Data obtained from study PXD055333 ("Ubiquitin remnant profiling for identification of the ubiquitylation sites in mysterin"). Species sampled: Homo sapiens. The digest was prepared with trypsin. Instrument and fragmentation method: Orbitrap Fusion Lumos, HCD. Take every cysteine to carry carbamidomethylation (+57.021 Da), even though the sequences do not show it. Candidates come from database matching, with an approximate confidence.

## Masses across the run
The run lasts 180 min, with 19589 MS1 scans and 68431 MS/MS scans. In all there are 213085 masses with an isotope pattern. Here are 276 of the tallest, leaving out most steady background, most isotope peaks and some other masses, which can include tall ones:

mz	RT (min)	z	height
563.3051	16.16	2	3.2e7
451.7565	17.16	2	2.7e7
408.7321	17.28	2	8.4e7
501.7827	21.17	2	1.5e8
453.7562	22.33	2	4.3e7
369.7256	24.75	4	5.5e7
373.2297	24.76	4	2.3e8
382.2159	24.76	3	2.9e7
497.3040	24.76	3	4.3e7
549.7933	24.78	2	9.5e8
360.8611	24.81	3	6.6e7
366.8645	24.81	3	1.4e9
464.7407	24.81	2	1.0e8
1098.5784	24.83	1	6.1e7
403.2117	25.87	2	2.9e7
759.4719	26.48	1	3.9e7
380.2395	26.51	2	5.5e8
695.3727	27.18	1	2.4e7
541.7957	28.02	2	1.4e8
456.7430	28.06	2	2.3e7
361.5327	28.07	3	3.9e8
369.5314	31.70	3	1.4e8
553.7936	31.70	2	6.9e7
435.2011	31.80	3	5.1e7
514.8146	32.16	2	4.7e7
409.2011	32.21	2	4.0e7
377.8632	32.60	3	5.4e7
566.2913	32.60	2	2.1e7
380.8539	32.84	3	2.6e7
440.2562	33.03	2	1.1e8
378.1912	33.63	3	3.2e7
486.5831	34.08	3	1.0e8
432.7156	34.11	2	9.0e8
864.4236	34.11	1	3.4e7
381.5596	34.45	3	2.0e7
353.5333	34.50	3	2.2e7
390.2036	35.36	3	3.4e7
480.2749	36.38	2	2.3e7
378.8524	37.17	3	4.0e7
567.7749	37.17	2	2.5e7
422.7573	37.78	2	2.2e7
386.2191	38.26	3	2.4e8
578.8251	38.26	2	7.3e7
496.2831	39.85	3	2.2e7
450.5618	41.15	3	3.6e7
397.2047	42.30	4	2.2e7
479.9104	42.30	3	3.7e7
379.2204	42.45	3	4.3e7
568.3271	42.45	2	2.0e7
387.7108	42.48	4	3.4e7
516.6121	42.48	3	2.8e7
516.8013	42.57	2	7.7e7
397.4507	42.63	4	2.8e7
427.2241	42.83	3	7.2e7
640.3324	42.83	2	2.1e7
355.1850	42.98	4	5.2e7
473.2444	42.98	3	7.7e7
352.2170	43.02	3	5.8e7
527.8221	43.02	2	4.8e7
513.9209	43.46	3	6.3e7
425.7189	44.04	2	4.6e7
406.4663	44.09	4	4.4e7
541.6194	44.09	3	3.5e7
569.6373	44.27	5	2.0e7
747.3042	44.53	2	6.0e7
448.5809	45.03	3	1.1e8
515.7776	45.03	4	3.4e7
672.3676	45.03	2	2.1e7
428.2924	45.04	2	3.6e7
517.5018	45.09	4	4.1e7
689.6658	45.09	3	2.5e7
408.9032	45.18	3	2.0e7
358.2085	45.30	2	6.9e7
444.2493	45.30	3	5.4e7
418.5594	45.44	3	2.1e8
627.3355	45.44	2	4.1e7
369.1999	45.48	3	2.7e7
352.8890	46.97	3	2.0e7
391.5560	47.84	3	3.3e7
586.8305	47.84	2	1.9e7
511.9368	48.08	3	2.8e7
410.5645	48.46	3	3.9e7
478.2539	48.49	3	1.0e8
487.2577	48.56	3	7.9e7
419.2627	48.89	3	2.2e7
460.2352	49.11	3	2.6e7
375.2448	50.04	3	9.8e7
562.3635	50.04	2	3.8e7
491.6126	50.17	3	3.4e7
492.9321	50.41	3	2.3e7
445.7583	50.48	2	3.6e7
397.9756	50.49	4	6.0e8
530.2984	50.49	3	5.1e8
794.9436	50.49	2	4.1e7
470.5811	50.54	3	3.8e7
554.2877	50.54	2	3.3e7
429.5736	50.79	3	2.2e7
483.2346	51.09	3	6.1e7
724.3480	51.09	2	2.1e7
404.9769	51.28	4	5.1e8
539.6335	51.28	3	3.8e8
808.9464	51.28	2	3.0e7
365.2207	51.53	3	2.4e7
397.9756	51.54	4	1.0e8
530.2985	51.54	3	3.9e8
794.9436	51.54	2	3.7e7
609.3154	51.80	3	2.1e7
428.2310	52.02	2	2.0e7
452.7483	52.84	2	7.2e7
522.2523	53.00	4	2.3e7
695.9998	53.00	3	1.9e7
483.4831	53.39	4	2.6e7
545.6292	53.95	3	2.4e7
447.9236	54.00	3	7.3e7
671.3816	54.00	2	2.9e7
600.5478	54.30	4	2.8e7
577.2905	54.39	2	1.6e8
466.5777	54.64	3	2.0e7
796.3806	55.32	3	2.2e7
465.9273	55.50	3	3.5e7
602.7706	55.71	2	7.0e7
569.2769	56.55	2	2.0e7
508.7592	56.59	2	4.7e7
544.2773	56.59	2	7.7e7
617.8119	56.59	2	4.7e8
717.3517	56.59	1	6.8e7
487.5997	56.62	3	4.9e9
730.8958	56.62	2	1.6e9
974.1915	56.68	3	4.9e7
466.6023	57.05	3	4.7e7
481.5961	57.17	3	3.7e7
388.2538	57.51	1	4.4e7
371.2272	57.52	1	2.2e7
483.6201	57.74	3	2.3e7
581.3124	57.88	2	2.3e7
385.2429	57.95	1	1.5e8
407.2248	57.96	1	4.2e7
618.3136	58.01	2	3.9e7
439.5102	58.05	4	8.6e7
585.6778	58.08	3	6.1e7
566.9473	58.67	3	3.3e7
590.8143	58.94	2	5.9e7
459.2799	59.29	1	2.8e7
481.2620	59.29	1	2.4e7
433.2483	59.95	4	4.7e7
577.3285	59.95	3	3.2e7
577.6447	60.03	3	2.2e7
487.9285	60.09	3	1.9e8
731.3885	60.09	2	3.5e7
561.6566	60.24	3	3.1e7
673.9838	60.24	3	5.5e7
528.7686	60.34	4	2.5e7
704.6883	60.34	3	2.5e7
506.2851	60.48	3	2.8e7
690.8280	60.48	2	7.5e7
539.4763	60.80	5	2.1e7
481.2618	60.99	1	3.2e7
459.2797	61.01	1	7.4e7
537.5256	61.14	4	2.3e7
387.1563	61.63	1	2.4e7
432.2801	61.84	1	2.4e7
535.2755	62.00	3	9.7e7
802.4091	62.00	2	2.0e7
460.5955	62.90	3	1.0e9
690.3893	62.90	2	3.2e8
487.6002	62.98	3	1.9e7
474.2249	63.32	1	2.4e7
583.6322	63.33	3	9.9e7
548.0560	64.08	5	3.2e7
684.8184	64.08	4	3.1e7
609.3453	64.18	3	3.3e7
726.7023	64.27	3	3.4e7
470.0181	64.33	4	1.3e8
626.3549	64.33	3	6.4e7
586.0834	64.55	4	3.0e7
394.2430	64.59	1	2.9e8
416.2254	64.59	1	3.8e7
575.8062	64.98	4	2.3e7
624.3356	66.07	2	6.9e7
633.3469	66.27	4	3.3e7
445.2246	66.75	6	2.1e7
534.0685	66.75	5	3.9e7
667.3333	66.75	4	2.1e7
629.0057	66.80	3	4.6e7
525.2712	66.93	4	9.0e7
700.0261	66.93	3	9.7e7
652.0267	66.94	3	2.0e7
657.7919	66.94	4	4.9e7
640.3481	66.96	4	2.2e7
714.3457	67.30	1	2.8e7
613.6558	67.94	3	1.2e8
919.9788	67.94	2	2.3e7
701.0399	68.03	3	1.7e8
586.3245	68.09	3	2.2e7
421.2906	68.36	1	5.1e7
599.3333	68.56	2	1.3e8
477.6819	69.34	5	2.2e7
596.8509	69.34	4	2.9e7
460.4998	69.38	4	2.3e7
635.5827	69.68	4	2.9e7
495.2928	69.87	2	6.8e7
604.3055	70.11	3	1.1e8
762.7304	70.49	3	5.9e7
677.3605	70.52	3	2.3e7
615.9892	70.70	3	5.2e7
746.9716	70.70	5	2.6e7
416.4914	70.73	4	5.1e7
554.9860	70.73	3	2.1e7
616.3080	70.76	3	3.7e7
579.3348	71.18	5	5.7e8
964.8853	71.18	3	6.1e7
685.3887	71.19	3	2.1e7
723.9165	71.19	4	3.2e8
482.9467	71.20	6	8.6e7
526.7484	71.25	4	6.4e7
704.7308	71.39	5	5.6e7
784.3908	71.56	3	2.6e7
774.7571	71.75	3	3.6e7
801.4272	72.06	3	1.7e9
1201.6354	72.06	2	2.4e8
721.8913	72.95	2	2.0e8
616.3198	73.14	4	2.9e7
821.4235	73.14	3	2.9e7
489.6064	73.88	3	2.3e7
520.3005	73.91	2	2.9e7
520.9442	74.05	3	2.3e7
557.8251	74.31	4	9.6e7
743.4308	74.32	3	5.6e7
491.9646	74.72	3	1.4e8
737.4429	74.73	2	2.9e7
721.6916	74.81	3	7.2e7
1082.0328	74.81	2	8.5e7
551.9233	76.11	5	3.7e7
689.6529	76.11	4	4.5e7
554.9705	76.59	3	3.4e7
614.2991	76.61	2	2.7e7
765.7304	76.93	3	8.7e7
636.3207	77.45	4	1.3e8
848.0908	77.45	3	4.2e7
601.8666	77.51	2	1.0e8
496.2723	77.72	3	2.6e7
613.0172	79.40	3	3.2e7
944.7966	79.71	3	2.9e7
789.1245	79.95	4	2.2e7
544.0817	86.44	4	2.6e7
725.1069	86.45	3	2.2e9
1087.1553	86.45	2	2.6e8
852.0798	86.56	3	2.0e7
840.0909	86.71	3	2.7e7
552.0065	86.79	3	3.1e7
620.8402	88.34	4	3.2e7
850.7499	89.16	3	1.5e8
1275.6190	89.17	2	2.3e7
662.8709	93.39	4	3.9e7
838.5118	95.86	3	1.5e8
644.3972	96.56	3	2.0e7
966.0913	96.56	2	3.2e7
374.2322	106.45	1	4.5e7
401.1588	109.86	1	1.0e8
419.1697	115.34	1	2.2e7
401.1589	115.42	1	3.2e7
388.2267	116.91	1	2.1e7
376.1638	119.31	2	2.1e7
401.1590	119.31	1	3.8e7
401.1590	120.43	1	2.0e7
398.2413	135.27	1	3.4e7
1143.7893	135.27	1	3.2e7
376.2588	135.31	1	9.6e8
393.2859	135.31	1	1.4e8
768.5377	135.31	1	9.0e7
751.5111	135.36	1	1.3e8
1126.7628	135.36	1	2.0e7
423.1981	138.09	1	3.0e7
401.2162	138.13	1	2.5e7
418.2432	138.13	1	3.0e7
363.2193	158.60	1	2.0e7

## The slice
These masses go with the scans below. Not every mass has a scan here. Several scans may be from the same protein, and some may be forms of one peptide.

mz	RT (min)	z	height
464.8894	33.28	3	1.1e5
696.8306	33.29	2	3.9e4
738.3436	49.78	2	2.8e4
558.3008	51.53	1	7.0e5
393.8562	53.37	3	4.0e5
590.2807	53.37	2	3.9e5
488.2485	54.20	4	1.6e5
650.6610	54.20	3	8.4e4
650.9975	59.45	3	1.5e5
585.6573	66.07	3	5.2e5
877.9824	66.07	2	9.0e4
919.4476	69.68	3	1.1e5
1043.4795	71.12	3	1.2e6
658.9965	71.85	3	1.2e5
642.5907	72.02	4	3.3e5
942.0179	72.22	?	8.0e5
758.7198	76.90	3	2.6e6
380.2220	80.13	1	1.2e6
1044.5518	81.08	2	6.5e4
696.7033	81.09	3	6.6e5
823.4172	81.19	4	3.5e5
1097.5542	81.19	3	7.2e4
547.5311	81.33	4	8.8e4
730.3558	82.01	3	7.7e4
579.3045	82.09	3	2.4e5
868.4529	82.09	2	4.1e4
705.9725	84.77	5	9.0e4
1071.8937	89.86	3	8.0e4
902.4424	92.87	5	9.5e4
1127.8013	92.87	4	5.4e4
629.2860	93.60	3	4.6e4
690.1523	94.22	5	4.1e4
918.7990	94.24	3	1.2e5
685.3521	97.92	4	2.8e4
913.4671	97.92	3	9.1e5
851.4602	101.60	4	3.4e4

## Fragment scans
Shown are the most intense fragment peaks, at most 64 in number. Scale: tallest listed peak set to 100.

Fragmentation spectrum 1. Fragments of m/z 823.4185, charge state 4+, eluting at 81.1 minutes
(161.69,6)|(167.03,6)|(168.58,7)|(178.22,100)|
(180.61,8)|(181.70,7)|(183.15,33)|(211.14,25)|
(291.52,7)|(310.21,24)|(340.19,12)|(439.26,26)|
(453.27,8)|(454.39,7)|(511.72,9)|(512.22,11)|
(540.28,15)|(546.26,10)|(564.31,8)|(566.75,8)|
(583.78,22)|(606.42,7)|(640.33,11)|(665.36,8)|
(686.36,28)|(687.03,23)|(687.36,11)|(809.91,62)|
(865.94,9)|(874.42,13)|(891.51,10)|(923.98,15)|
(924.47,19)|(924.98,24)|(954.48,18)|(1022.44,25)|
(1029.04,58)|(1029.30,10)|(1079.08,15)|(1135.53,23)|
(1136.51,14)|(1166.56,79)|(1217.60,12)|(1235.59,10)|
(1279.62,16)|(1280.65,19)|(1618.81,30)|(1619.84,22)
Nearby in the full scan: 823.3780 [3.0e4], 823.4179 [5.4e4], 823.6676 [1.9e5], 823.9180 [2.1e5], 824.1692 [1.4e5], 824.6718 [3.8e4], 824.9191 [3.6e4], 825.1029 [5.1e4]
Call: YASICQQNGIVPIVEPEILPDGDHDLK[+114.0429]R
Est. probability: 90%
Other possibilities: none
Source protein: Fructose-bisphosphate aldolase A (ALDOA, P04075) (or a close relative)
Labelled peaks:
(161.69,6) (unknown)|(167.03,6) (unknown)|(168.58,7) (unknown)|(178.22,100) (unknown)|
(180.61,8) (unknown)|(181.70,7) (unknown)|(183.15,33) (int(PI-CO))|(211.14,25) (int(PI))|
(291.52,7) (unknown)|(310.21,24) (int(IVP))|(340.19,12) (int(PEI))|(439.26,26) (int(PIVE))|
(453.27,8) (int(PEIL))|(454.39,7) (unknown)|(511.72,9) (unknown)|(512.22,11) (unknown)|
(540.28,15) (y(13)+++)|(546.26,10) (unknown)|(564.31,8) (unknown)|(566.75,8) (unknown)|
(583.78,22) (y(9)++)|(606.42,7) (unknown)|(640.33,11) (y(10)++)|(665.36,8) (int(PIVEPE))|
(686.36,28) (y(17)+++)|(687.03,23) (unknown)|(687.36,11) (unknown)|(809.91,62) (y(13)++)|
(865.94,9) (y(14)-NH3++)|(874.42,13) (y(14)++)|(891.51,10) (unknown)|(923.98,15) (y(15)++)|
(924.47,19) (unknown)|(924.98,24) (unknown)|(954.48,18) (y(7))|(1022.44,25) (b(9))|
(1029.04,58) (y(17)++)|(1029.30,10) (unknown)|(1079.08,15) (unknown)|(1135.53,23) (b(10))|
(1136.51,14) (unknown)|(1166.56,79) (y(9))|(1217.60,12) (unknown)|(1235.59,10) (unknown)|
(1279.62,16) (y(10))|(1280.65,19) (unknown)|(1618.81,30) (y(13))|(1619.84,22) (unknown)

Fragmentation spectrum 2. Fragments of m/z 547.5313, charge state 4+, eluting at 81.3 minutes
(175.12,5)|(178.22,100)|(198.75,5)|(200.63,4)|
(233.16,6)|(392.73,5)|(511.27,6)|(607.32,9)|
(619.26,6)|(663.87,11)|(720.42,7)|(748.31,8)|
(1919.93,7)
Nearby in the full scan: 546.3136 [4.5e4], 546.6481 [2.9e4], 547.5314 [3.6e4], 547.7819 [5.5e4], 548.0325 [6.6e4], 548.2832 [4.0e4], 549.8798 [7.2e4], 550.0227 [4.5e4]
Call: HYGFNEILK[+114.0429]HINELSMK
Est. probability: 90%
Other possibilities: none
Source protein: TBC1 domain family member 15 (TBC1D15, Q8TC07)
Labelled peaks:
(175.12,5) (unknown)|(178.22,100) (unknown)|(198.75,5) (unknown)|(200.63,4) (unknown)|
(233.16,6) (unknown)|(392.73,5) (unknown)|(511.27,6) (unknown)|(607.32,9) (y(5))|
(619.26,6) (b(5))|(663.87,11) (y(10)++)|(720.42,7) (y(11)++)|(748.31,8) (b(6))|
(1919.93,7) (unknown)

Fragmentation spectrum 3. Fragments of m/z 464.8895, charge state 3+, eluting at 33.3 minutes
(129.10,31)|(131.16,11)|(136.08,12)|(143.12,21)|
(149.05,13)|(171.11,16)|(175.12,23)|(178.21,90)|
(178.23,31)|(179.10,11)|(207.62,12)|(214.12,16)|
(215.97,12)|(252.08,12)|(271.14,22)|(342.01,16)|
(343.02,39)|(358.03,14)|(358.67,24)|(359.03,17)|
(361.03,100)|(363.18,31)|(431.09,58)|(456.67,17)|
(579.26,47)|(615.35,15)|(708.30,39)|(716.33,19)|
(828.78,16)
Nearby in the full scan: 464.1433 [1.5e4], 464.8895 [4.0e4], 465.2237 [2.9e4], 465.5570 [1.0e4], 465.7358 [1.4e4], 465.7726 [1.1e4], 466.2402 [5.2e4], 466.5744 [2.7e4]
Call: AVK[+114.0429]NSAESEGMR
Est. probability: 90%
Other possibilities: none
Source protein: Xaa-Pro aminopeptidase 1 (XPNPEP1, Q9NQW7)
Labelled peaks:
(129.10,31) (unknown)|(131.16,11) (unknown)|(136.08,12) (unknown)|(143.12,21) (a(2))|
(149.05,13) (unknown)|(171.11,16) (b(2))|(175.12,23) (y(1))|(178.21,90) (unknown)|
(178.23,31) (unknown)|(179.10,11) (unknown)|(207.62,12) (unknown)|(214.12,16) (unknown)|
(215.97,12) (unknown)|(252.08,12) (unknown)|(271.14,22) (unknown)|(342.01,16) (unknown)|
(343.02,39) (unknown)|(358.03,14) (unknown)|(358.67,24) (unknown)|(359.03,17) (unknown)|
(361.03,100) (unknown)|(363.18,31) (y(3))|(431.09,58) (unknown)|(456.67,17) (unknown)|
(579.26,47) (y(5))|(615.35,15) (unknown)|(708.30,39) (y(6))|(716.33,19) (unknown)|
(828.78,16) (unknown)

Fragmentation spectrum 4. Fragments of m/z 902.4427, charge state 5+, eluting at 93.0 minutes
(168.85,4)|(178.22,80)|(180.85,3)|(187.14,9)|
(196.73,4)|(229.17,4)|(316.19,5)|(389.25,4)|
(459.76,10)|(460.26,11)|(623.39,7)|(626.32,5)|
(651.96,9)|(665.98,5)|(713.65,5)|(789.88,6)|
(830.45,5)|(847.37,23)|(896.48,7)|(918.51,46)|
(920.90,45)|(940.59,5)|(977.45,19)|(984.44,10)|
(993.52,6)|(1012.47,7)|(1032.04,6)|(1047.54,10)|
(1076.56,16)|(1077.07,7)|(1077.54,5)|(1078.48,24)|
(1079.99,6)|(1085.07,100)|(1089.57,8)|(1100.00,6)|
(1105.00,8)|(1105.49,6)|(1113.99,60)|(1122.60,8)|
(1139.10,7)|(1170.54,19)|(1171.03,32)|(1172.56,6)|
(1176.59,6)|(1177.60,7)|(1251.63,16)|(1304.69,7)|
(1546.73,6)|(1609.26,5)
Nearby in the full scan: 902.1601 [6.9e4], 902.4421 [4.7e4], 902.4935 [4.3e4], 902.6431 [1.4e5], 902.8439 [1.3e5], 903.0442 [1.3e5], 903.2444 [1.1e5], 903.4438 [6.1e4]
Call: GSDPSTHQRPPSEMADFLSDAIPGLK[+114.0429]INQQEEPGFEVITR
Est. probability: 90%
Other possibilities: none
Source protein: TBC1 domain family member 15 (TBC1D15, Q8TC07)
Labelled peaks:
(168.85,4) (unknown)|(178.22,80) (unknown)|(180.85,3) (unknown)|(187.14,9) (unknown)|
(196.73,4) (unknown)|(229.17,4) (unknown)|(316.19,5) (unknown)|(389.25,4) (y(3))|
(459.76,10) (y(8)++)|(460.26,11) (y(8)++ 13C)|(623.39,7) (int(PGLK[+114.0429]I))|(626.32,5) (unknown)|
(651.96,9) (b(18)+++)|(665.98,5) (unknown)|(713.65,5) (unknown)|(789.88,6) (unknown)|
(830.45,5) (unknown)|(847.37,23) (b(16)++)|(896.48,7) (unknown)|(918.51,46) (y(8))|
(920.90,45) (b(17)++)|(940.59,5) (unknown)|(977.45,19) (b(18)++)|(984.44,10) (unknown)|
(993.52,6) (unknown)|(1012.47,7) (unknown)|(1032.04,6) (unknown)|(1047.54,10) (y(9))|
(1076.56,16) (y(18)-NH3++)|(1077.07,7) (unknown)|(1077.54,5) (unknown)|(1078.48,24) (b(20)++)|
(1079.99,6) (unknown)|(1085.07,100) (y(18)++)|(1089.57,8) (unknown)|(1100.00,6) (unknown)|
(1105.00,8) (b(21)-H2O++)|(1105.49,6) (b(21)-NH3++)|(1113.99,60) (b(21)++)|(1122.60,8) (unknown)|
(1139.10,7) (unknown)|(1170.54,19) (b(22)++)|(1171.03,32) (b(22)++ 13C)|(1172.56,6) (unknown)|
(1176.59,6) (y(10))|(1177.60,7) (unknown)|(1251.63,16) (unknown)|(1304.69,7) (unknown)|
(1546.73,6) (y(13))|(1609.26,5) (unknown)

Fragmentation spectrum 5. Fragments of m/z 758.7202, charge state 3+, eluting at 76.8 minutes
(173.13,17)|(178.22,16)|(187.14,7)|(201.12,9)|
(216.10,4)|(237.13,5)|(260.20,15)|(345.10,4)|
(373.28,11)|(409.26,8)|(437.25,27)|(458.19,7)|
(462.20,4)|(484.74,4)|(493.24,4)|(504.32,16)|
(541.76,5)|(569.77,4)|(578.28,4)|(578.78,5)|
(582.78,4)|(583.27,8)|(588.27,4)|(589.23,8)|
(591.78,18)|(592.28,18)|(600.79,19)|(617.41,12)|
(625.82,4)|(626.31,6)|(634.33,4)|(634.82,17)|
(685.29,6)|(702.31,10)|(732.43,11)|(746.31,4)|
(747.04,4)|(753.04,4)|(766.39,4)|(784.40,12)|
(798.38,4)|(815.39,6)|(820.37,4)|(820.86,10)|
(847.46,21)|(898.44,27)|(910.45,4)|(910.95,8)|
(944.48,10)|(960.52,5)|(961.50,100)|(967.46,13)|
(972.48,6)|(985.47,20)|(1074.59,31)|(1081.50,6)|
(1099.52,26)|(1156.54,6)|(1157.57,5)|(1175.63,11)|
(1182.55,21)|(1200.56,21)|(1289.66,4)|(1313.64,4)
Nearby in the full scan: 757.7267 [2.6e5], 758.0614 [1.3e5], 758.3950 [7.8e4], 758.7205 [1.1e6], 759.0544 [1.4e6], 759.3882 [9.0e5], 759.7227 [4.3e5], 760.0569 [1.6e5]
Call: none found

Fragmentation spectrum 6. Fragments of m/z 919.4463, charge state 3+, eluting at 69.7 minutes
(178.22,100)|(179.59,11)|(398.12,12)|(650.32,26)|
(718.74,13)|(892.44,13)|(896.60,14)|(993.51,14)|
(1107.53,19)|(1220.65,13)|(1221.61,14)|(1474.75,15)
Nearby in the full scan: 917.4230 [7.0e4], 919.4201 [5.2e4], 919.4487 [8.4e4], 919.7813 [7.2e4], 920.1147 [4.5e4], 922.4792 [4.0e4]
Call: VEPMTYLGSSQNEVLNTK[+114.0429]PDYQK at M+1
Est. probability: 60%
Other possibilities: none
Source protein: Kinetochore-associated protein DSN1 homolog (DSN1, Q9H410), if the peptide is right
Labelled peaks:
(178.22,100) (unknown)|(179.59,11) (unknown)|(398.12,12) (unknown)|(650.32,26) (y(5))|
(718.74,13) (unknown)|(892.44,13) (y(6))|(896.60,14) (unknown)|(993.51,14) (y(7))|
(1107.53,19) (y(8))|(1220.65,13) (y(9))|(1221.61,14) (unknown)|(1474.75,15) (unknown)

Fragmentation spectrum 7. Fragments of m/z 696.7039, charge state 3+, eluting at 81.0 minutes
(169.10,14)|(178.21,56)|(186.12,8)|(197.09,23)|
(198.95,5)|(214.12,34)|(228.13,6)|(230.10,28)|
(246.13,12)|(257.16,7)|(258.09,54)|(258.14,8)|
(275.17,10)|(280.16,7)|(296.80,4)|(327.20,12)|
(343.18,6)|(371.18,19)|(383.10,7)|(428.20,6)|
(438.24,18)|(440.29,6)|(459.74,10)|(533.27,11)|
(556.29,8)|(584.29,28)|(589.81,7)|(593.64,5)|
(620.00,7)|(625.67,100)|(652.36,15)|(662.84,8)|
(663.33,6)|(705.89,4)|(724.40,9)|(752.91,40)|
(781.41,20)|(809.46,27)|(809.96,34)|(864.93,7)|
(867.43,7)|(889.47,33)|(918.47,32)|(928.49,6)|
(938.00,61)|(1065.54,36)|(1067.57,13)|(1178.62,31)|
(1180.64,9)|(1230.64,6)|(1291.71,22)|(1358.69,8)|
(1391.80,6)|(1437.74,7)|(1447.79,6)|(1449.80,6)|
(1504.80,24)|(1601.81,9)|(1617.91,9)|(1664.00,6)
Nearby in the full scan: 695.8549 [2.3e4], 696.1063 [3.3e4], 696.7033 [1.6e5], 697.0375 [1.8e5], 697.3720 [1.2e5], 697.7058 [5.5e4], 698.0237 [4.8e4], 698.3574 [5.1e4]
Call: VNPCIGGVILFHETLYQK
Est. probability: 99%
Other possibilities: none
Source protein: Fructose-bisphosphate aldolase A (ALDOA, P04075)
Labelled peaks:
(169.10,14) (unknown)|(178.21,56) (unknown)|(186.12,8) (a(2))|(197.09,23) (b(2)-NH3)|
(198.95,5) (unknown)|(214.12,34) (b(2))|(228.13,6) (int(IGG))|(230.10,28) (int(PC-CO))|
(246.13,12) (unknown)|(257.16,7) (y(2)-H2O)|(258.09,54) (int(PC))|(258.14,8) (y(2)-NH3)|
(275.17,10) (y(2))|(280.16,7) (unknown)|(296.80,4) (unknown)|(327.20,12) (int(IGGV))|
(343.18,6) (unknown)|(371.18,19) (int(PCI))|(383.10,7) (unknown)|(428.20,6) (int(PCIG))|
(438.24,18) (y(3))|(440.29,6) (unknown)|(459.74,10) (y(7)++)|(533.27,11) (y(8)++)|
(556.29,8) (a(5))|(584.29,28) (b(5))|(589.81,7) (y(9)++)|(593.64,5) (unknown)|
(620.00,7) (unknown)|(625.67,100) (y(16)+++)|(652.36,15) (y(5))|(662.84,8) (unknown)|
(663.33,6) (unknown)|(705.89,4) (unknown)|(724.40,9) (y(12)++)|(752.91,40) (y(13)++)|
(781.41,20) (y(6))|(809.46,27) (y(14)++)|(809.96,34) (y(14)++ 13C)|(864.93,7) (unknown)|
(867.43,7) (unknown)|(889.47,33) (y(15)++)|(918.47,32) (y(7))|(928.49,6) (unknown)|
(938.00,61) (y(16)++)|(1065.54,36) (y(8))|(1067.57,13) (unknown)|(1178.62,31) (y(9))|
(1180.64,9) (unknown)|(1230.64,6) (unknown)|(1291.71,22) (y(10))|(1358.69,8) (unknown)|
(1391.80,6) (unknown)|(1437.74,7) (unknown)|(1447.79,6) (y(12))|(1449.80,6) (unknown)|
(1504.80,24) (y(13))|(1601.81,9) (unknown)|(1617.91,9) (y(14))|(1664.00,6) (unknown)

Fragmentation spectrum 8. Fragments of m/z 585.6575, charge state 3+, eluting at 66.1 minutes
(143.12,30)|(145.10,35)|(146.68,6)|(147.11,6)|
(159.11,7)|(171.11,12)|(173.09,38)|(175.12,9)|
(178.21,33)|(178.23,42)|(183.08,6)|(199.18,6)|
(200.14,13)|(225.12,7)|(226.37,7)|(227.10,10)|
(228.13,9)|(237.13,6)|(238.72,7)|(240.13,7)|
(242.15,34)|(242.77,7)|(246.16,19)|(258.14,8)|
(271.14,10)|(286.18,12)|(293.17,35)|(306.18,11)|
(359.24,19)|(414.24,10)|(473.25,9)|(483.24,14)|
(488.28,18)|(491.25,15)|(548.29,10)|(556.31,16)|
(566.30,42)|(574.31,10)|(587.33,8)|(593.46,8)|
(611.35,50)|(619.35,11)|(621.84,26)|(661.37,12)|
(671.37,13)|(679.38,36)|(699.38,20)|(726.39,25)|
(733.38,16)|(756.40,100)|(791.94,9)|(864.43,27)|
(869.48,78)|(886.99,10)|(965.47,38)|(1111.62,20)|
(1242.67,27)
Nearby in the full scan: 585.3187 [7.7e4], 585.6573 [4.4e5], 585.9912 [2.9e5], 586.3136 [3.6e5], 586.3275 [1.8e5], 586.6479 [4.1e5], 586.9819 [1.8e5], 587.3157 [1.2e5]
Call: TALQVMK[+114.0429]LGNPEIAR
Est. probability: 99%
Other possibilities: none
Source protein: Cyclin-dependent kinase 4 inhibitor C (CDKN2C, P42773)
Labelled peaks:
(143.12,30) (int(LG-CO))|(145.10,35) (a(2))|(146.68,6) (unknown)|(147.11,6) (unknown)|
(159.11,7) (unknown)|(171.11,12) (int(LG))|(173.09,38) (b(2))|(175.12,9) (y(1))|
(178.21,33) (unknown)|(178.23,42) (unknown)|(183.08,6) (unknown)|(199.18,6) (unknown)|
(200.14,13) (int(QV-CO))|(225.12,7) (unknown)|(226.37,7) (unknown)|(227.10,10) (int(PE))|
(228.13,9) (int(QV))|(237.13,6) (unknown)|(238.72,7) (unknown)|(240.13,7) (unknown)|
(242.15,34) (int(LQ))|(242.77,7) (unknown)|(246.16,19) (y(2))|(258.14,8) (unknown)|
(271.14,10) (unknown)|(286.18,12) (b(3))|(293.17,35) (y(5)++)|(306.18,11) (unknown)|
(359.24,19) (y(3))|(414.24,10) (b(4))|(473.25,9) (int(VMK[+114.0429]))|(483.24,14) (unknown)|
(488.28,18) (y(4))|(491.25,15) (unknown)|(548.29,10) (unknown)|(556.31,16) (y(9)++)|
(566.30,42) (unknown)|(574.31,10) (unknown)|(587.33,8) (unknown)|(593.46,8) (unknown)|
(611.35,50) (unknown)|(619.35,11) (unknown)|(621.84,26) (y(10)++)|(661.37,12) (unknown)|
(671.37,13) (y(11)++)|(679.38,36) (unknown)|(699.38,20) (y(6))|(726.39,25) (y(12)-H2O++)|
(733.38,16) (unknown)|(756.40,100) (y(7))|(791.94,9) (y(13)++)|(864.43,27) (unknown)|
(869.48,78) (y(8))|(886.99,10) (unknown)|(965.47,38) (unknown)|(1111.62,20) (y(9))|
(1242.67,27) (y(10))

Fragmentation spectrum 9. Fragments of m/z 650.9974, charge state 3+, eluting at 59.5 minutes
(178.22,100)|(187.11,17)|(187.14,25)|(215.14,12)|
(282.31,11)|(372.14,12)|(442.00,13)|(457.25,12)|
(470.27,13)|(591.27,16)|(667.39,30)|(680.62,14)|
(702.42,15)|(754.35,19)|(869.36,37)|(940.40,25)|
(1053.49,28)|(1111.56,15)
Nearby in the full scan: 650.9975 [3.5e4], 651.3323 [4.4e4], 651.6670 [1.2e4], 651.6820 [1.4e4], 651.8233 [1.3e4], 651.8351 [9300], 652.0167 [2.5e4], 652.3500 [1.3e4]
Call: ITELK[+114.0429]AQLADYSDQNK
Est. probability: 90%
Other possibilities: none
Source protein: Syntaxin-binding protein 4 (STXBP4, Q6ZWJ1)
Labelled peaks:
(178.22,100) (unknown)|(187.11,17) (unknown)|(187.14,25) (a(2))|(215.14,12) (b(2))|
(282.31,11) (unknown)|(372.14,12) (unknown)|(442.00,13) (unknown)|(457.25,12) (unknown)|
(470.27,13) (unknown)|(591.27,16) (y(5))|(667.39,30) (unknown)|(680.62,14) (unknown)|
(702.42,15) (unknown)|(754.35,19) (y(6))|(869.36,37) (y(7))|(940.40,25) (y(8))|
(1053.49,28) (y(9))|(1111.56,15) (unknown)

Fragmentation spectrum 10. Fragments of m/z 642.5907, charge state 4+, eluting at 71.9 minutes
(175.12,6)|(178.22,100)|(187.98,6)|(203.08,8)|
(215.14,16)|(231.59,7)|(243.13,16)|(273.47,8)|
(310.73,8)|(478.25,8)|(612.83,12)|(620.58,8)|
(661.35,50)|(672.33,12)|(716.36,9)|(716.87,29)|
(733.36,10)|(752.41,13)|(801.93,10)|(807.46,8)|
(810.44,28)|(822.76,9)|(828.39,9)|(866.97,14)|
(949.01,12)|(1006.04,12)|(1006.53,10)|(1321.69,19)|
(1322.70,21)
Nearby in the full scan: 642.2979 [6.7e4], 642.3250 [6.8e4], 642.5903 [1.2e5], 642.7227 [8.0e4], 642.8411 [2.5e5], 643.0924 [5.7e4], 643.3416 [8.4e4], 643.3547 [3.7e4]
Call: LEMALNYLGIQPTK[+114.0429]EQHQALR
Est. probability: 90%
Other possibilities: none
Source protein: Syntaxin-binding protein 4 (STXBP4, Q6ZWJ1)
Labelled peaks:
(175.12,6) (y(1))|(178.22,100) (unknown)|(187.98,6) (unknown)|(203.08,8) (int(MA))|
(215.14,16) (a(2))|(231.59,7) (unknown)|(243.13,16) (b(2))|(273.47,8) (unknown)|
(310.73,8) (unknown)|(478.25,8) (unknown)|(612.83,12) (y(9)++)|(620.58,8) (unknown)|
(661.35,50) (y(10)++)|(672.33,12) (b(6))|(716.36,9) (y(11)-H2O++)|(716.87,29) (y(11)-NH3++)|
(733.36,10) (unknown)|(752.41,13) (y(6))|(801.93,10) (y(13)-NH3++)|(807.46,8) (unknown)|
(810.44,28) (y(13)++)|(822.76,9) (unknown)|(828.39,9) (unknown)|(866.97,14) (y(14)++)|
(949.01,12) (unknown)|(1006.04,12) (unknown)|(1006.53,10) (unknown)|(1321.69,19) (y(10))|
(1322.70,21) (y(10) 13C)

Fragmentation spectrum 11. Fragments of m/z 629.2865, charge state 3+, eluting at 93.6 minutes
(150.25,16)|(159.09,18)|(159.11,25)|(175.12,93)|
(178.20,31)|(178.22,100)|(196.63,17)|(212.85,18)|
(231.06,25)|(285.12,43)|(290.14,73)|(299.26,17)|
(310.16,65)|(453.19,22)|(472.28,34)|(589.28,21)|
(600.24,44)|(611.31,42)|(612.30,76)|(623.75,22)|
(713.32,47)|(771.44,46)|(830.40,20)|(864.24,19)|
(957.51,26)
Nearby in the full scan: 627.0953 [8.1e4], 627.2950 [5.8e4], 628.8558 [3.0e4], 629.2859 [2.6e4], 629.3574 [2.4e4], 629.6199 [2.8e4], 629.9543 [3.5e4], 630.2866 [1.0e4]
Call: unassigned

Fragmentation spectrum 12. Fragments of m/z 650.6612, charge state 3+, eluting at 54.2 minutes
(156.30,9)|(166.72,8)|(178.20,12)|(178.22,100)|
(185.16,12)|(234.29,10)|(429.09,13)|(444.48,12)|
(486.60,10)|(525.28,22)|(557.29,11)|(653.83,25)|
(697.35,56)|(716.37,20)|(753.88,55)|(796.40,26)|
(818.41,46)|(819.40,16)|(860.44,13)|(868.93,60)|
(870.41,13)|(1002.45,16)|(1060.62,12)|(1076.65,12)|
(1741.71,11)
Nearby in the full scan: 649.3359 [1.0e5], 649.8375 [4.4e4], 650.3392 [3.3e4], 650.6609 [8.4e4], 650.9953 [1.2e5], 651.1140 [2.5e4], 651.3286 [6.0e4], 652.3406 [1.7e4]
Call: GGVTEISAADK[+114.0429]AEEFRR
Est. probability: 90%
Other possibilities: none
Source protein: Xaa-Pro aminopeptidase 1 (XPNPEP1, Q9NQW7)
Labelled peaks:
(156.30,9) (unknown)|(166.72,8) (unknown)|(178.20,12) (unknown)|(178.22,100) (unknown)|
(185.16,12) (unknown)|(234.29,10) (unknown)|(429.09,13) (unknown)|(444.48,12) (unknown)|
(486.60,10) (unknown)|(525.28,22) (y(7)++)|(557.29,11) (b(6))|(653.83,25) (y(10)++)|
(697.35,56) (y(11)++)|(716.37,20) (unknown)|(753.88,55) (y(12)++)|(796.40,26) (unknown)|
(818.41,46) (y(13)++)|(819.40,16) (unknown)|(860.44,13) (unknown)|(868.93,60) (y(14)++)|
(870.41,13) (unknown)|(1002.45,16) (unknown)|(1060.62,12) (unknown)|(1076.65,12) (unknown)|
(1741.71,11) (unknown)

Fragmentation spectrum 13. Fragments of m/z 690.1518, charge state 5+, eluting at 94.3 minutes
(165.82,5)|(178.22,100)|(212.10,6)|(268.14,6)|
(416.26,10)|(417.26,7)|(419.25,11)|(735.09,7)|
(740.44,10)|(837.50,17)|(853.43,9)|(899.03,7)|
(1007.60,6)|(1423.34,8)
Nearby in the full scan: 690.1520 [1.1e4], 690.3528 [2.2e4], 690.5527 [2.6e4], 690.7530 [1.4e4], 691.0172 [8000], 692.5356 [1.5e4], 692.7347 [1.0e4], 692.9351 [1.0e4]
Call: LVYHDFFRDPLNWSK[+114.0429]TEEAFPGGPLGALR
Est. probability: 60%
Other possibilities: none
Source protein: Elongator complex protein 5 (ELP5, Q8TE02), if the peptide is right
Labelled peaks:
(165.82,5) (unknown)|(178.22,100) (unknown)|(212.10,6) (int(PGG))|(268.14,6) (unknown)|
(416.26,10) (y(4))|(417.26,7) (unknown)|(419.25,11) (y(9)++)|(735.09,7) (unknown)|
(740.44,10) (y(8))|(837.50,17) (y(9))|(853.43,9) (unknown)|(899.03,7) (unknown)|
(1007.60,6) (unknown)|(1423.34,8) (unknown)

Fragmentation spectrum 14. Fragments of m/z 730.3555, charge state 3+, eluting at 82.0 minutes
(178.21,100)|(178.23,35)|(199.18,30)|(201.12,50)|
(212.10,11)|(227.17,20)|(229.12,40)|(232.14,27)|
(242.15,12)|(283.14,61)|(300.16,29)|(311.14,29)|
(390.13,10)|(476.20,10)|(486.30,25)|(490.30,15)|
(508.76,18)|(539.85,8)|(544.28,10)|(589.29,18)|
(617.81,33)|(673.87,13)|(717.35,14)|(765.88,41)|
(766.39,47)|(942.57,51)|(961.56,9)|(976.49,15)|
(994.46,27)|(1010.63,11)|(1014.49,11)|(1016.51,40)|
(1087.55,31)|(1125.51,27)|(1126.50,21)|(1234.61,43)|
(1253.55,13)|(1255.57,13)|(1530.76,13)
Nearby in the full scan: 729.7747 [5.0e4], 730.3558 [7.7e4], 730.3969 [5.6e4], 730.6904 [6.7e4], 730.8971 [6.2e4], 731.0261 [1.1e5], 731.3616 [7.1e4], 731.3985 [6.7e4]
Call: YFLQAAK[+114.0429]QMDSNWTLMK
Est. probability: 75%
Other possibilities: YFLQAAKQMDSNWTLMK[+114.0429] (prob. 10%)
The doubt is over which residue is modified.
Source protein: Xaa-Pro aminopeptidase 1 (XPNPEP1, Q9NQW7)
Labelled peaks under the best match:
(178.21,100) (unknown)|(178.23,35) (unknown)|(199.18,30) (unknown)|(201.12,50) (unknown)|
(212.10,11) (unknown)|(227.17,20) (unknown)|(229.12,40) (unknown)|(232.14,27) (unknown)|
(242.15,12) (unknown)|(283.14,61) (a(2))|(300.16,29) (unknown)|(311.14,29) (b(2))|
(390.13,10) (unknown)|(476.20,10) (unknown)|(486.30,25) (unknown)|(490.30,15) (unknown)|
(508.76,18) (unknown)|(539.85,8) (unknown)|(544.28,10) (unknown)|(589.29,18) (b(9)-H2O++)|
(617.81,33) (unknown)|(673.87,13) (unknown)|(717.35,14) (unknown)|(765.88,41) (unknown)|
(766.39,47) (unknown)|(942.57,51) (unknown)|(961.56,9) (unknown)|(976.49,15) (unknown)|
(994.46,27) (y(8))|(1010.63,11) (unknown)|(1014.49,11) (unknown)|(1016.51,40) (unknown)|
(1087.55,31) (unknown)|(1125.51,27) (y(9))|(1126.50,21) (unknown)|(1234.61,43) (unknown)|
(1253.55,13) (y(10))|(1255.57,13) (unknown)|(1530.76,13) (unknown)

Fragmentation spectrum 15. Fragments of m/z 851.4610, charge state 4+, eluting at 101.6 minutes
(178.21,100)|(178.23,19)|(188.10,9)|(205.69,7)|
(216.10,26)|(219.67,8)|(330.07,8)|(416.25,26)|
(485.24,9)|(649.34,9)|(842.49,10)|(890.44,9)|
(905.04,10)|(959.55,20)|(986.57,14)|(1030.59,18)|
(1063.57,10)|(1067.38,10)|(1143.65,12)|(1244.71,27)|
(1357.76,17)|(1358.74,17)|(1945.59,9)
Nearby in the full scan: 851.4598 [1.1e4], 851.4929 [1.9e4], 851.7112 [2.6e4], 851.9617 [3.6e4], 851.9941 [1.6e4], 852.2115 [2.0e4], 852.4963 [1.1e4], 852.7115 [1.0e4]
Call: NTSTVVSPSLLEKDPAFQMITIAK[+114.0429]ETGLGLK
Est. probability: 60%
Other possibilities: none
Source protein: Syntaxin-binding protein 4 (STXBP4, Q6ZWJ1), if the peptide is right
Labelled peaks:
(178.21,100) (unknown)|(178.23,19) (unknown)|(188.10,9) (a(2))|(205.69,7) (unknown)|
(216.10,26) (b(2))|(219.67,8) (unknown)|(330.07,8) (unknown)|(416.25,26) (unknown)|
(485.24,9) (b(5)-H2O)|(649.34,9) (unknown)|(842.49,10) (unknown)|(890.44,9) (unknown)|
(905.04,10) (unknown)|(959.55,20) (y(8))|(986.57,14) (unknown)|(1030.59,18) (y(9))|
(1063.57,10) (unknown)|(1067.38,10) (unknown)|(1143.65,12) (unknown)|(1244.71,27) (y(11))|
(1357.76,17) (y(24)++)|(1358.74,17) (unknown)|(1945.59,9) (unknown)

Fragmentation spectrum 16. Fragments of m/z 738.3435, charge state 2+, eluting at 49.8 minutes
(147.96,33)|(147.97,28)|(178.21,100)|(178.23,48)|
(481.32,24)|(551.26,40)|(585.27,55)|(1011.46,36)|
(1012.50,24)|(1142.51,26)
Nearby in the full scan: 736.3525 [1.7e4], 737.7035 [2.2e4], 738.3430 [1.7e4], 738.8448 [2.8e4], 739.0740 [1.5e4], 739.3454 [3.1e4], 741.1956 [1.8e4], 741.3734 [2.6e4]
Call: SVFMSSTTSASGTGR
Est. probability: 60%
Other possibilities: none
Source protein: E3 UFM1-protein ligase 1 (UFL1, O94874), if the peptide is right
Labelled peaks:
(147.96,33) (unknown)|(147.97,28) (unknown)|(178.21,100) (unknown)|(178.23,48) (unknown)|
(481.32,24) (unknown)|(551.26,40) (unknown)|(585.27,55) (unknown)|(1011.46,36) (y(11))|
(1012.50,24) (unknown)|(1142.51,26) (y(12))

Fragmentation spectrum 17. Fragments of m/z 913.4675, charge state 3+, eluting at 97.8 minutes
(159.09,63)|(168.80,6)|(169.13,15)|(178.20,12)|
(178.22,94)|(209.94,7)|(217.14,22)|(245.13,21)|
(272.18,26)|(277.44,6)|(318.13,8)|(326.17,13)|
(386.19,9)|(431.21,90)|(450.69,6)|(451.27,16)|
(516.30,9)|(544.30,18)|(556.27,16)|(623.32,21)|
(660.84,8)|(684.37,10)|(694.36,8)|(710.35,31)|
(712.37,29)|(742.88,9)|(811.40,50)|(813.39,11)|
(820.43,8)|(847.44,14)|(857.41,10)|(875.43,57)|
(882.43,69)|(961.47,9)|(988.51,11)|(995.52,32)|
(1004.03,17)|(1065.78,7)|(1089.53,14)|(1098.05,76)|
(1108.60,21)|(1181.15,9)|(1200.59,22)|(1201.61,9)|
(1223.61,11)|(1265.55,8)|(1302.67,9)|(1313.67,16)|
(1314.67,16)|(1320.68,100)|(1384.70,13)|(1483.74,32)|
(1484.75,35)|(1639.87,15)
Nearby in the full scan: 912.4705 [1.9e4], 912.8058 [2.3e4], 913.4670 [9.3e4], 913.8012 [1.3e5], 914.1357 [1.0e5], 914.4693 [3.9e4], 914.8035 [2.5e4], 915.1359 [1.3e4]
Call: LMWIPDTK[+114.0429]GVYPDLLATSGDYLR
Est. probability: 99%
Other possibilities: none
Source protein: DDB1- and CUL4-associated factor 7 (DCAF7, P61962)
Labelled peaks:
(159.09,63) (imm(W))|(168.80,6) (unknown)|(169.13,15) (unknown)|(178.20,12) (unknown)|
(178.22,94) (unknown)|(209.94,7) (unknown)|(217.14,22) (a(2))|(245.13,21) (b(2))|
(272.18,26) (unknown)|(277.44,6) (unknown)|(318.13,8) (int(MW))|(326.17,13) (int(IPD))|
(386.19,9) (unknown)|(431.21,90) (b(3))|(450.69,6) (unknown)|(451.27,16) (y(3))|
(516.30,9) (a(4))|(544.30,18) (b(4))|(556.27,16) (int(PDTK[+114.0429]))|(623.32,21) (y(5))|
(660.84,8) (y(12)++)|(684.37,10) (unknown)|(694.36,8) (unknown)|(710.35,31) (y(6))|
(712.37,29) (int(PDTK[+114.0429]GV))|(742.88,9) (unknown)|(811.40,50) (y(7))|(813.39,11) (unknown)|
(820.43,8) (y(15)++)|(847.44,14) (unknown)|(857.41,10) (unknown)|(875.43,57) (unknown)|
(882.43,69) (y(8))|(961.47,9) (unknown)|(988.51,11) (unknown)|(995.52,32) (y(9))|
(1004.03,17) (unknown)|(1065.78,7) (unknown)|(1089.53,14) (unknown)|(1098.05,76) (y(19)++)|
(1108.60,21) (y(10))|(1181.15,9) (unknown)|(1200.59,22) (unknown)|(1201.61,9) (unknown)|
(1223.61,11) (unknown)|(1265.55,8) (unknown)|(1302.67,9) (y(12)-H2O)|(1313.67,16) (unknown)|
(1314.67,16) (unknown)|(1320.68,100) (y(12))|(1384.70,13) (unknown)|(1483.74,32) (y(13))|
(1484.75,35) (y(13) 13C)|(1639.87,15) (unknown)

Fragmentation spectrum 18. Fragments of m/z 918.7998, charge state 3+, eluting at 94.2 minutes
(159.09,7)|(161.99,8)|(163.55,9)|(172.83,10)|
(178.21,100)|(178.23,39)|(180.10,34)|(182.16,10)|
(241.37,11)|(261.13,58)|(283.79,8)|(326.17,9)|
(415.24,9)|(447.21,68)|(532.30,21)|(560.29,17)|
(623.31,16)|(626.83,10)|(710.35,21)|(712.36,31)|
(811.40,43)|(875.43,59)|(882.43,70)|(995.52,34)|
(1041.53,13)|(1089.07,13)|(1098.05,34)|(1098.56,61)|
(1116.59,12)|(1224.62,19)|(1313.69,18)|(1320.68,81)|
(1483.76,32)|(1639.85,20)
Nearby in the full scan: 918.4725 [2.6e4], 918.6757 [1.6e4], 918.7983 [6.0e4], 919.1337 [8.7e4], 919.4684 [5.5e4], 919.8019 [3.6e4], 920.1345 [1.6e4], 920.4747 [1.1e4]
Against scan 17, this peptide measures about 16.00 Da heavier. Shared peaks include that scan's y(5), y(6), y(7), y(8), y(9), y(12) and y(19)++. Moved by the same mass: scan 17's b(2) to 261.13, b(3) to 447.21, b(4) to 560.29.
Call: LM[+15.9949]WIPDTK[+114.0429]GVYPDLLATSGDYLR
Est. probability: 99%
Other possibilities: none
Source protein: DDB1- and CUL4-associated factor 7 (DCAF7, P61962)
Labelled peaks:
(159.09,7) (imm(W))|(161.99,8) (unknown)|(163.55,9) (unknown)|(172.83,10) (unknown)|
(178.21,100) (unknown)|(178.23,39) (unknown)|(180.10,34) (unknown)|(182.16,10) (unknown)|
(241.37,11) (unknown)|(261.13,58) (b(2))|(283.79,8) (unknown)|(326.17,9) (unknown)|
(415.24,9) (unknown)|(447.21,68) (b(3))|(532.30,21) (a(4))|(560.29,17) (b(4))|
(623.31,16) (y(5))|(626.83,10) (unknown)|(710.35,21) (y(6))|(712.36,31) (int(PDTK[+114.0429]GV))|
(811.40,43) (y(7))|(875.43,59) (unknown)|(882.43,70) (y(8))|(995.52,34) (y(9))|
(1041.53,13) (unknown)|(1089.07,13) (unknown)|(1098.05,34) (y(19)++)|(1098.56,61) (y(19)++ 13C)|
(1116.59,12) (unknown)|(1224.62,19) (unknown)|(1313.69,18) (unknown)|(1320.68,81) (y(12))|
(1483.76,32) (unknown)|(1639.85,20) (y(15))

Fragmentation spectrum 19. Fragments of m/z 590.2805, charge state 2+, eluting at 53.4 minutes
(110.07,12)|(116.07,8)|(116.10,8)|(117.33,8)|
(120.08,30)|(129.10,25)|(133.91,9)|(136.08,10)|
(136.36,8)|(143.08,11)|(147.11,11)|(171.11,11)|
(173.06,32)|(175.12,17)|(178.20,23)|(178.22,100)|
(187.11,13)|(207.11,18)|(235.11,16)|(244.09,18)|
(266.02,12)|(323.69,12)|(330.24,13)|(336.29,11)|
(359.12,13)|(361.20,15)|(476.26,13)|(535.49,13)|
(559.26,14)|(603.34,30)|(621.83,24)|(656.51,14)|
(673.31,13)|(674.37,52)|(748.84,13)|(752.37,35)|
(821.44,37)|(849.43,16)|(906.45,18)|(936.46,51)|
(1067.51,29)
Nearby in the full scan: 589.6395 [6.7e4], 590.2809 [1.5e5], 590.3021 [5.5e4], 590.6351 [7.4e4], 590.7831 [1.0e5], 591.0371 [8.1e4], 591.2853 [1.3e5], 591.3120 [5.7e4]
Call: DGADFAK[+114.0429]WR
Est. probability: 99%
Other possibilities: none
Source protein: Fructose-bisphosphate aldolase A (ALDOA, P04075) (or a close relative)
Labelled peaks:
(110.07,12) (unknown)|(116.07,8) (unknown)|(116.10,8) (unknown)|(117.33,8) (unknown)|
(120.08,30) (imm(F))|(129.10,25) (unknown)|(133.91,9) (unknown)|(136.08,10) (unknown)|
(136.36,8) (unknown)|(143.08,11) (unknown)|(147.11,11) (unknown)|(171.11,11) (unknown)|
(173.06,32) (b(2))|(175.12,17) (y(1))|(178.20,23) (unknown)|(178.22,100) (unknown)|
(187.11,13) (unknown)|(207.11,18) (unknown)|(235.11,16) (unknown)|(244.09,18) (b(3))|
(266.02,12) (unknown)|(323.69,12) (unknown)|(330.24,13) (unknown)|(336.29,11) (unknown)|
(359.12,13) (b(4))|(361.20,15) (y(2))|(476.26,13) (unknown)|(535.49,13) (unknown)|
(559.26,14) (unknown)|(603.34,30) (y(3))|(621.83,24) (unknown)|(656.51,14) (unknown)|
(673.31,13) (unknown)|(674.37,52) (y(4))|(748.84,13) (unknown)|(752.37,35) (unknown)|
(821.44,37) (y(5))|(849.43,16) (unknown)|(906.45,18) (unknown)|(936.46,51) (y(6))|
(1067.51,29) (unknown)

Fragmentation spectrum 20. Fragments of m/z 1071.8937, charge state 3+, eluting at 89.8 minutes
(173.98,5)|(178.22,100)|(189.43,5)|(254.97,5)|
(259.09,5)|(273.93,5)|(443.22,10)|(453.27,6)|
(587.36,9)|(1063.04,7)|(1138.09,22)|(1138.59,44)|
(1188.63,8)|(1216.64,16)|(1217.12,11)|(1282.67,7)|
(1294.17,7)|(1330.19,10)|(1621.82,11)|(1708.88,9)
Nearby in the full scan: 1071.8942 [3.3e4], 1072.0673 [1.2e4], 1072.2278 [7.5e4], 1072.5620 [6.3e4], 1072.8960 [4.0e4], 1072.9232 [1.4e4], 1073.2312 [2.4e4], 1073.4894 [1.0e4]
Call: AIEEIAGVGVPELINSPK[+114.0429]DASSSTFPTLTR
Est. probability: 60%
Other possibilities: none
Source protein: Fanconi anemia group D2 protein (FANCD2, Q9BXW9), if the peptide is right
Labelled peaks:
(173.98,5) (unknown)|(178.22,100) (unknown)|(189.43,5) (unknown)|(254.97,5) (unknown)|
(259.09,5) (unknown)|(273.93,5) (unknown)|(443.22,10) (b(4))|(453.27,6) (unknown)|
(587.36,9) (y(5))|(1063.04,7) (unknown)|(1138.09,22) (y(20)++)|(1138.59,44) (y(20)++ 13C)|
(1188.63,8) (unknown)|(1216.64,16) (unknown)|(1217.12,11) (unknown)|(1282.67,7) (unknown)|
(1294.17,7) (y(24)++)|(1330.19,10) (unknown)|(1621.82,11) (y(14))|(1708.88,9) (y(15))

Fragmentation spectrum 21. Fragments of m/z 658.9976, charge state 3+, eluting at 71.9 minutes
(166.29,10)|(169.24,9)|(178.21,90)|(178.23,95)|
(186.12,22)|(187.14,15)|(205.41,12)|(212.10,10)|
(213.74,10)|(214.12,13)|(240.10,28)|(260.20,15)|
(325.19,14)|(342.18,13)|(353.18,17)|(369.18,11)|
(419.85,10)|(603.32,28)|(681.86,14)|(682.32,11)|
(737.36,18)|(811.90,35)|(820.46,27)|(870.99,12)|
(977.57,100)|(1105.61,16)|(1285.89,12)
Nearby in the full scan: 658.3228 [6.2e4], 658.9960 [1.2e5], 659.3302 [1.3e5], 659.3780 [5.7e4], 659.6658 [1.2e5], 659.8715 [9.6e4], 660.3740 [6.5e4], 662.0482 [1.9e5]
Call: [-17.0265]-QQIMEK[+114.0429]HYGFNEILK
Est. probability: 90%
Other possibilities: none
Source protein: TBC1 domain family member 15 (TBC1D15, Q8TC07)
Labelled peaks:
(166.29,10) (unknown)|(169.24,9) (unknown)|(178.21,90) (unknown)|(178.23,95) (unknown)|
(186.12,22) (unknown)|(187.14,15) (y(3)++)|(205.41,12) (unknown)|(212.10,10) (a(2))|
(213.74,10) (unknown)|(214.12,13) (unknown)|(240.10,28) (b(2))|(260.20,15) (y(2))|
(325.19,14) (a(3))|(342.18,13) (unknown)|(353.18,17) (b(3))|(369.18,11) (unknown)|
(419.85,10) (unknown)|(603.32,28) (unknown)|(681.86,14) (y(10)++)|(682.32,11) (unknown)|
(737.36,18) (unknown)|(811.90,35) (y(12)++)|(820.46,27) (y(7))|(870.99,12) (unknown)|
(977.57,100) (unknown)|(1105.61,16) (unknown)|(1285.89,12) (unknown)

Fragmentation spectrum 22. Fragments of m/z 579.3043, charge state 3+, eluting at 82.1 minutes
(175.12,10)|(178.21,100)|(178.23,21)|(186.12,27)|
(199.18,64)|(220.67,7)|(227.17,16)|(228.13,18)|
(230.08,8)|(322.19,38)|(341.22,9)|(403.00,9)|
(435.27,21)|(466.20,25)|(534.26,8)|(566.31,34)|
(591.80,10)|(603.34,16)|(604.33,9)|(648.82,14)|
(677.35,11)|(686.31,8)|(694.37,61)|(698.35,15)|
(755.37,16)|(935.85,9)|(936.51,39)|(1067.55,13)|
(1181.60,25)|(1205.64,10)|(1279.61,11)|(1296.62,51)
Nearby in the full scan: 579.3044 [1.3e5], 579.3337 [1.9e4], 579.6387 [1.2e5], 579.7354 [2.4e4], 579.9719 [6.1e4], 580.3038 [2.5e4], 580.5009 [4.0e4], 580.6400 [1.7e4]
Call: ILNVDNMK[+114.0429]QMIFR
Est. probability: 99%
Other possibilities: none
Source protein: TBC1 domain family member 15 (TBC1D15, Q8TC07)
Labelled peaks:
(175.12,10) (y(1))|(178.21,100) (unknown)|(178.23,21) (unknown)|(186.12,27) (unknown)|
(199.18,64) (a(2))|(220.67,7) (unknown)|(227.17,16) (b(2))|(228.13,18) (int(LN))|
(230.08,8) (int(DN))|(322.19,38) (y(2))|(341.22,9) (b(3))|(403.00,9) (unknown)|
(435.27,21) (y(3))|(466.20,25) (unknown)|(534.26,8) (unknown)|(566.31,34) (y(4))|
(591.80,10) (unknown)|(603.34,16) (unknown)|(604.33,9) (unknown)|(648.82,14) (y(9)++)|
(677.35,11) (y(5)-NH3)|(686.31,8) (unknown)|(694.37,61) (y(5))|(698.35,15) (y(10)++)|
(755.37,16) (y(11)++)|(935.85,9) (unknown)|(936.51,39) (y(6))|(1067.55,13) (y(7))|
(1181.60,25) (y(8))|(1205.64,10) (unknown)|(1279.61,11) (y(9)-NH3)|(1296.62,51) (y(9))

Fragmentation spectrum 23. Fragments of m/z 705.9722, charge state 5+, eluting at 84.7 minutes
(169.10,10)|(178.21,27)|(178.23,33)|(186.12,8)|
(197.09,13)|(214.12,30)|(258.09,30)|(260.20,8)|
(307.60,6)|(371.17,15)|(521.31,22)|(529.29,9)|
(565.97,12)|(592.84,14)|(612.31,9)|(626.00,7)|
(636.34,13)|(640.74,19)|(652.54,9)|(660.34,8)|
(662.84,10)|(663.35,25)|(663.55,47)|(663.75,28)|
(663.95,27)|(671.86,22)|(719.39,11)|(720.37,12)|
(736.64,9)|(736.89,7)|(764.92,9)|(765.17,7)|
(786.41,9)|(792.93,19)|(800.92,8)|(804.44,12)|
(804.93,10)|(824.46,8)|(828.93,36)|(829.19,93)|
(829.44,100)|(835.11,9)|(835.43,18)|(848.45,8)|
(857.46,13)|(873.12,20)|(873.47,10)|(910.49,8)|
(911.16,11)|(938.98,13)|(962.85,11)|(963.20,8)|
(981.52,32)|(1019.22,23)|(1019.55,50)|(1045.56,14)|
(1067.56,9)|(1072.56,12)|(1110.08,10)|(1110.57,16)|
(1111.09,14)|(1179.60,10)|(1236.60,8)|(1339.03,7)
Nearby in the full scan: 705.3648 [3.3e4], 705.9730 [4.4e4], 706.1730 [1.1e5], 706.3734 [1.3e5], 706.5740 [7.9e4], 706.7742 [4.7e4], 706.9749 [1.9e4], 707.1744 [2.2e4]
Call: VNPCIGGVILFHETLYQK[+114.0429]ADDGRPFPQVIK
Est. probability: 90%
Other possibilities: none
Source protein: Fructose-bisphosphate aldolase A (ALDOA, P04075)
Labelled peaks:
(169.10,10) (unknown)|(178.21,27) (unknown)|(178.23,33) (unknown)|(186.12,8) (a(2))|
(197.09,13) (b(2)-NH3)|(214.12,30) (b(2))|(258.09,30) (unknown)|(260.20,8) (y(2))|
(307.60,6) (unknown)|(371.17,15) (int(PCI))|(521.31,22) (y(9)++)|(529.29,9) (unknown)|
(565.97,12) (unknown)|(592.84,14) (unknown)|(612.31,9) (unknown)|(626.00,7) (y(15)+++)|
(636.34,13) (y(11)++)|(640.74,19) (unknown)|(652.54,9) (unknown)|(660.34,8) (unknown)|
(662.84,10) (unknown)|(663.35,25) (y(12)-NH3++)|(663.55,47) (unknown)|(663.75,28) (unknown)|
(663.95,27) (unknown)|(671.86,22) (y(12)++)|(719.39,11) (unknown)|(720.37,12) (unknown)|
(736.64,9) (unknown)|(736.89,7) (unknown)|(764.92,9) (unknown)|(765.17,7) (unknown)|
(786.41,9) (unknown)|(792.93,19) (y(13)++)|(800.92,8) (unknown)|(804.44,12) (unknown)|
(804.93,10) (unknown)|(824.46,8) (unknown)|(828.93,36) (unknown)|(829.19,93) (unknown)|
(829.44,100) (unknown)|(835.11,9) (unknown)|(835.43,18) (unknown)|(848.45,8) (y(14)-NH3++)|
(857.46,13) (unknown)|(873.12,20) (unknown)|(873.47,10) (unknown)|(910.49,8) (b(9))|
(911.16,11) (unknown)|(938.98,13) (unknown)|(962.85,11) (unknown)|(963.20,8) (unknown)|
(981.52,32) (y(25)+++)|(1019.22,23) (y(26)+++)|(1019.55,50) (y(26)+++ 13C)|(1045.56,14) (y(17)++)|
(1067.56,9) (unknown)|(1072.56,12) (y(27)+++)|(1110.08,10) (y(18)++)|(1110.57,16) (y(18)++ 13C)|
(1111.09,14) (unknown)|(1179.60,10) (unknown)|(1236.60,8) (unknown)|(1339.03,7) (unknown)

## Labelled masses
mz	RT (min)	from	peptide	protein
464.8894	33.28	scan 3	AVK[+114.0429]NSAESEGMR	XPNPEP1
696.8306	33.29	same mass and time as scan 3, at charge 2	AVK[+114.0429]NSAESEGMR	XPNPEP1
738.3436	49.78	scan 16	SVFMSSTTSASGTGR (uncertain)	UFL1, if the peptide is right
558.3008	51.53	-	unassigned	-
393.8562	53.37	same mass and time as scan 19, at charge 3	DGADFAK[+114.0429]WR	ALDOA (or a close relative)
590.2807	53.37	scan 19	DGADFAK[+114.0429]WR	ALDOA (or a close relative)
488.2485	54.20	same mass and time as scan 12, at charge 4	GGVTEISAADK[+114.0429]AEEFRR	XPNPEP1
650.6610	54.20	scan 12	GGVTEISAADK[+114.0429]AEEFRR	XPNPEP1
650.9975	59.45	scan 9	ITELK[+114.0429]AQLADYSDQNK	STXBP4
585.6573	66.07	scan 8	TALQVMK[+114.0429]LGNPEIAR	CDKN2C
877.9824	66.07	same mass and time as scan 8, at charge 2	TALQVMK[+114.0429]LGNPEIAR	CDKN2C
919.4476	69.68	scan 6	VEPMTYLGSSQNEVLNTK[+114.0429]PDYQK at M+1 (uncertain)	DSN1, if the peptide is right
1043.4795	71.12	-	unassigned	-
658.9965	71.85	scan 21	[-17.0265]-QQIMEK[+114.0429]HYGFNEILK	TBC1D15
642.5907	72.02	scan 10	LEMALNYLGIQPTK[+114.0429]EQHQALR	STXBP4
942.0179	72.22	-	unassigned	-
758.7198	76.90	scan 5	unassigned	-
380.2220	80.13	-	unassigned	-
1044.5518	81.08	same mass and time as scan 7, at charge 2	VNPCIGGVILFHETLYQK	ALDOA
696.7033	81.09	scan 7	VNPCIGGVILFHETLYQK	ALDOA
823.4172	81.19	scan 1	YASICQQNGIVPIVEPEILPDGDHDLK[+114.0429]R	ALDOA (or a close relative)
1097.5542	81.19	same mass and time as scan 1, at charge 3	YASICQQNGIVPIVEPEILPDGDHDLK[+114.0429]R	ALDOA (or a close relative)
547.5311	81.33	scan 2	HYGFNEILK[+114.0429]HINELSMK	TBC1D15
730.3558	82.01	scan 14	YFLQAAK[+114.0429]QMDSNWTLMK (site uncertain)	XPNPEP1
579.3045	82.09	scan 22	ILNVDNMK[+114.0429]QMIFR	TBC1D15
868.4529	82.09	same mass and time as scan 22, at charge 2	ILNVDNMK[+114.0429]QMIFR	TBC1D15
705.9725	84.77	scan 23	VNPCIGGVILFHETLYQK[+114.0429]ADDGRPFPQVIK	ALDOA
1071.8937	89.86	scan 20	AIEEIAGVGVPELINSPK[+114.0429]DASSSTFPTLTR (uncertain)	FANCD2, if the peptide is right
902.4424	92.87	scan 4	GSDPSTHQRPPSEMADFLSDAIPGLK[+114.0429]INQQEEPGFEVITR	TBC1D15
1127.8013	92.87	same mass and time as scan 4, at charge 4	GSDPSTHQRPPSEMADFLSDAIPGLK[+114.0429]INQQEEPGFEVITR	TBC1D15
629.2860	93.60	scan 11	unassigned	-
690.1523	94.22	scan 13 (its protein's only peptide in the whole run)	LVYHDFFRDPLNWSK[+114.0429]TEEAFPGGPLGALR (uncertain)	ELP5, if the peptide is right (rests on one peptide)
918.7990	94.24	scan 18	LM[+15.9949]WIPDTK[+114.0429]GVYPDLLATSGDYLR	DCAF7
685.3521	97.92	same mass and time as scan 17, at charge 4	LMWIPDTK[+114.0429]GVYPDLLATSGDYLR	DCAF7
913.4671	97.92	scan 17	LMWIPDTK[+114.0429]GVYPDLLATSGDYLR	DCAF7
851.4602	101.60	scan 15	NTSTVVSPSLLEKDPAFQMITIAK[+114.0429]ETGLGLK (uncertain)	STXBP4, if the peptide is right

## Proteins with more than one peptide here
- Scans 1, 7, 19 and 23: 4 peptides of Fructose-bisphosphate aldolase A (ALDOA, P04075). These scans cover residues 70-99, 141-149 and 174-201 of its 364 residues. 2 of the peptides could also come from a close relative.
- Scans 2, 4, 21 and 22: 4 peptides of TBC1 domain family member 15 (TBC1D15, Q8TC07). These scans cover residues 263-302, 332-344 and 575-597 of its 691 residues.
- Scans 3, 12 and 14: 3 peptides of Xaa-Pro aminopeptidase 1 (XPNPEP1, Q9NQW7). These scans cover residues 78-94, 320-331 and 355-371 of its 623 residues.
- Scans 9 and 10: 2 peptides of Syntaxin-binding protein 4 (STXBP4, Q6ZWJ1). These scans cover residues 220-240 and 381-396 of its 553 residues. Scan 15 may belong here too.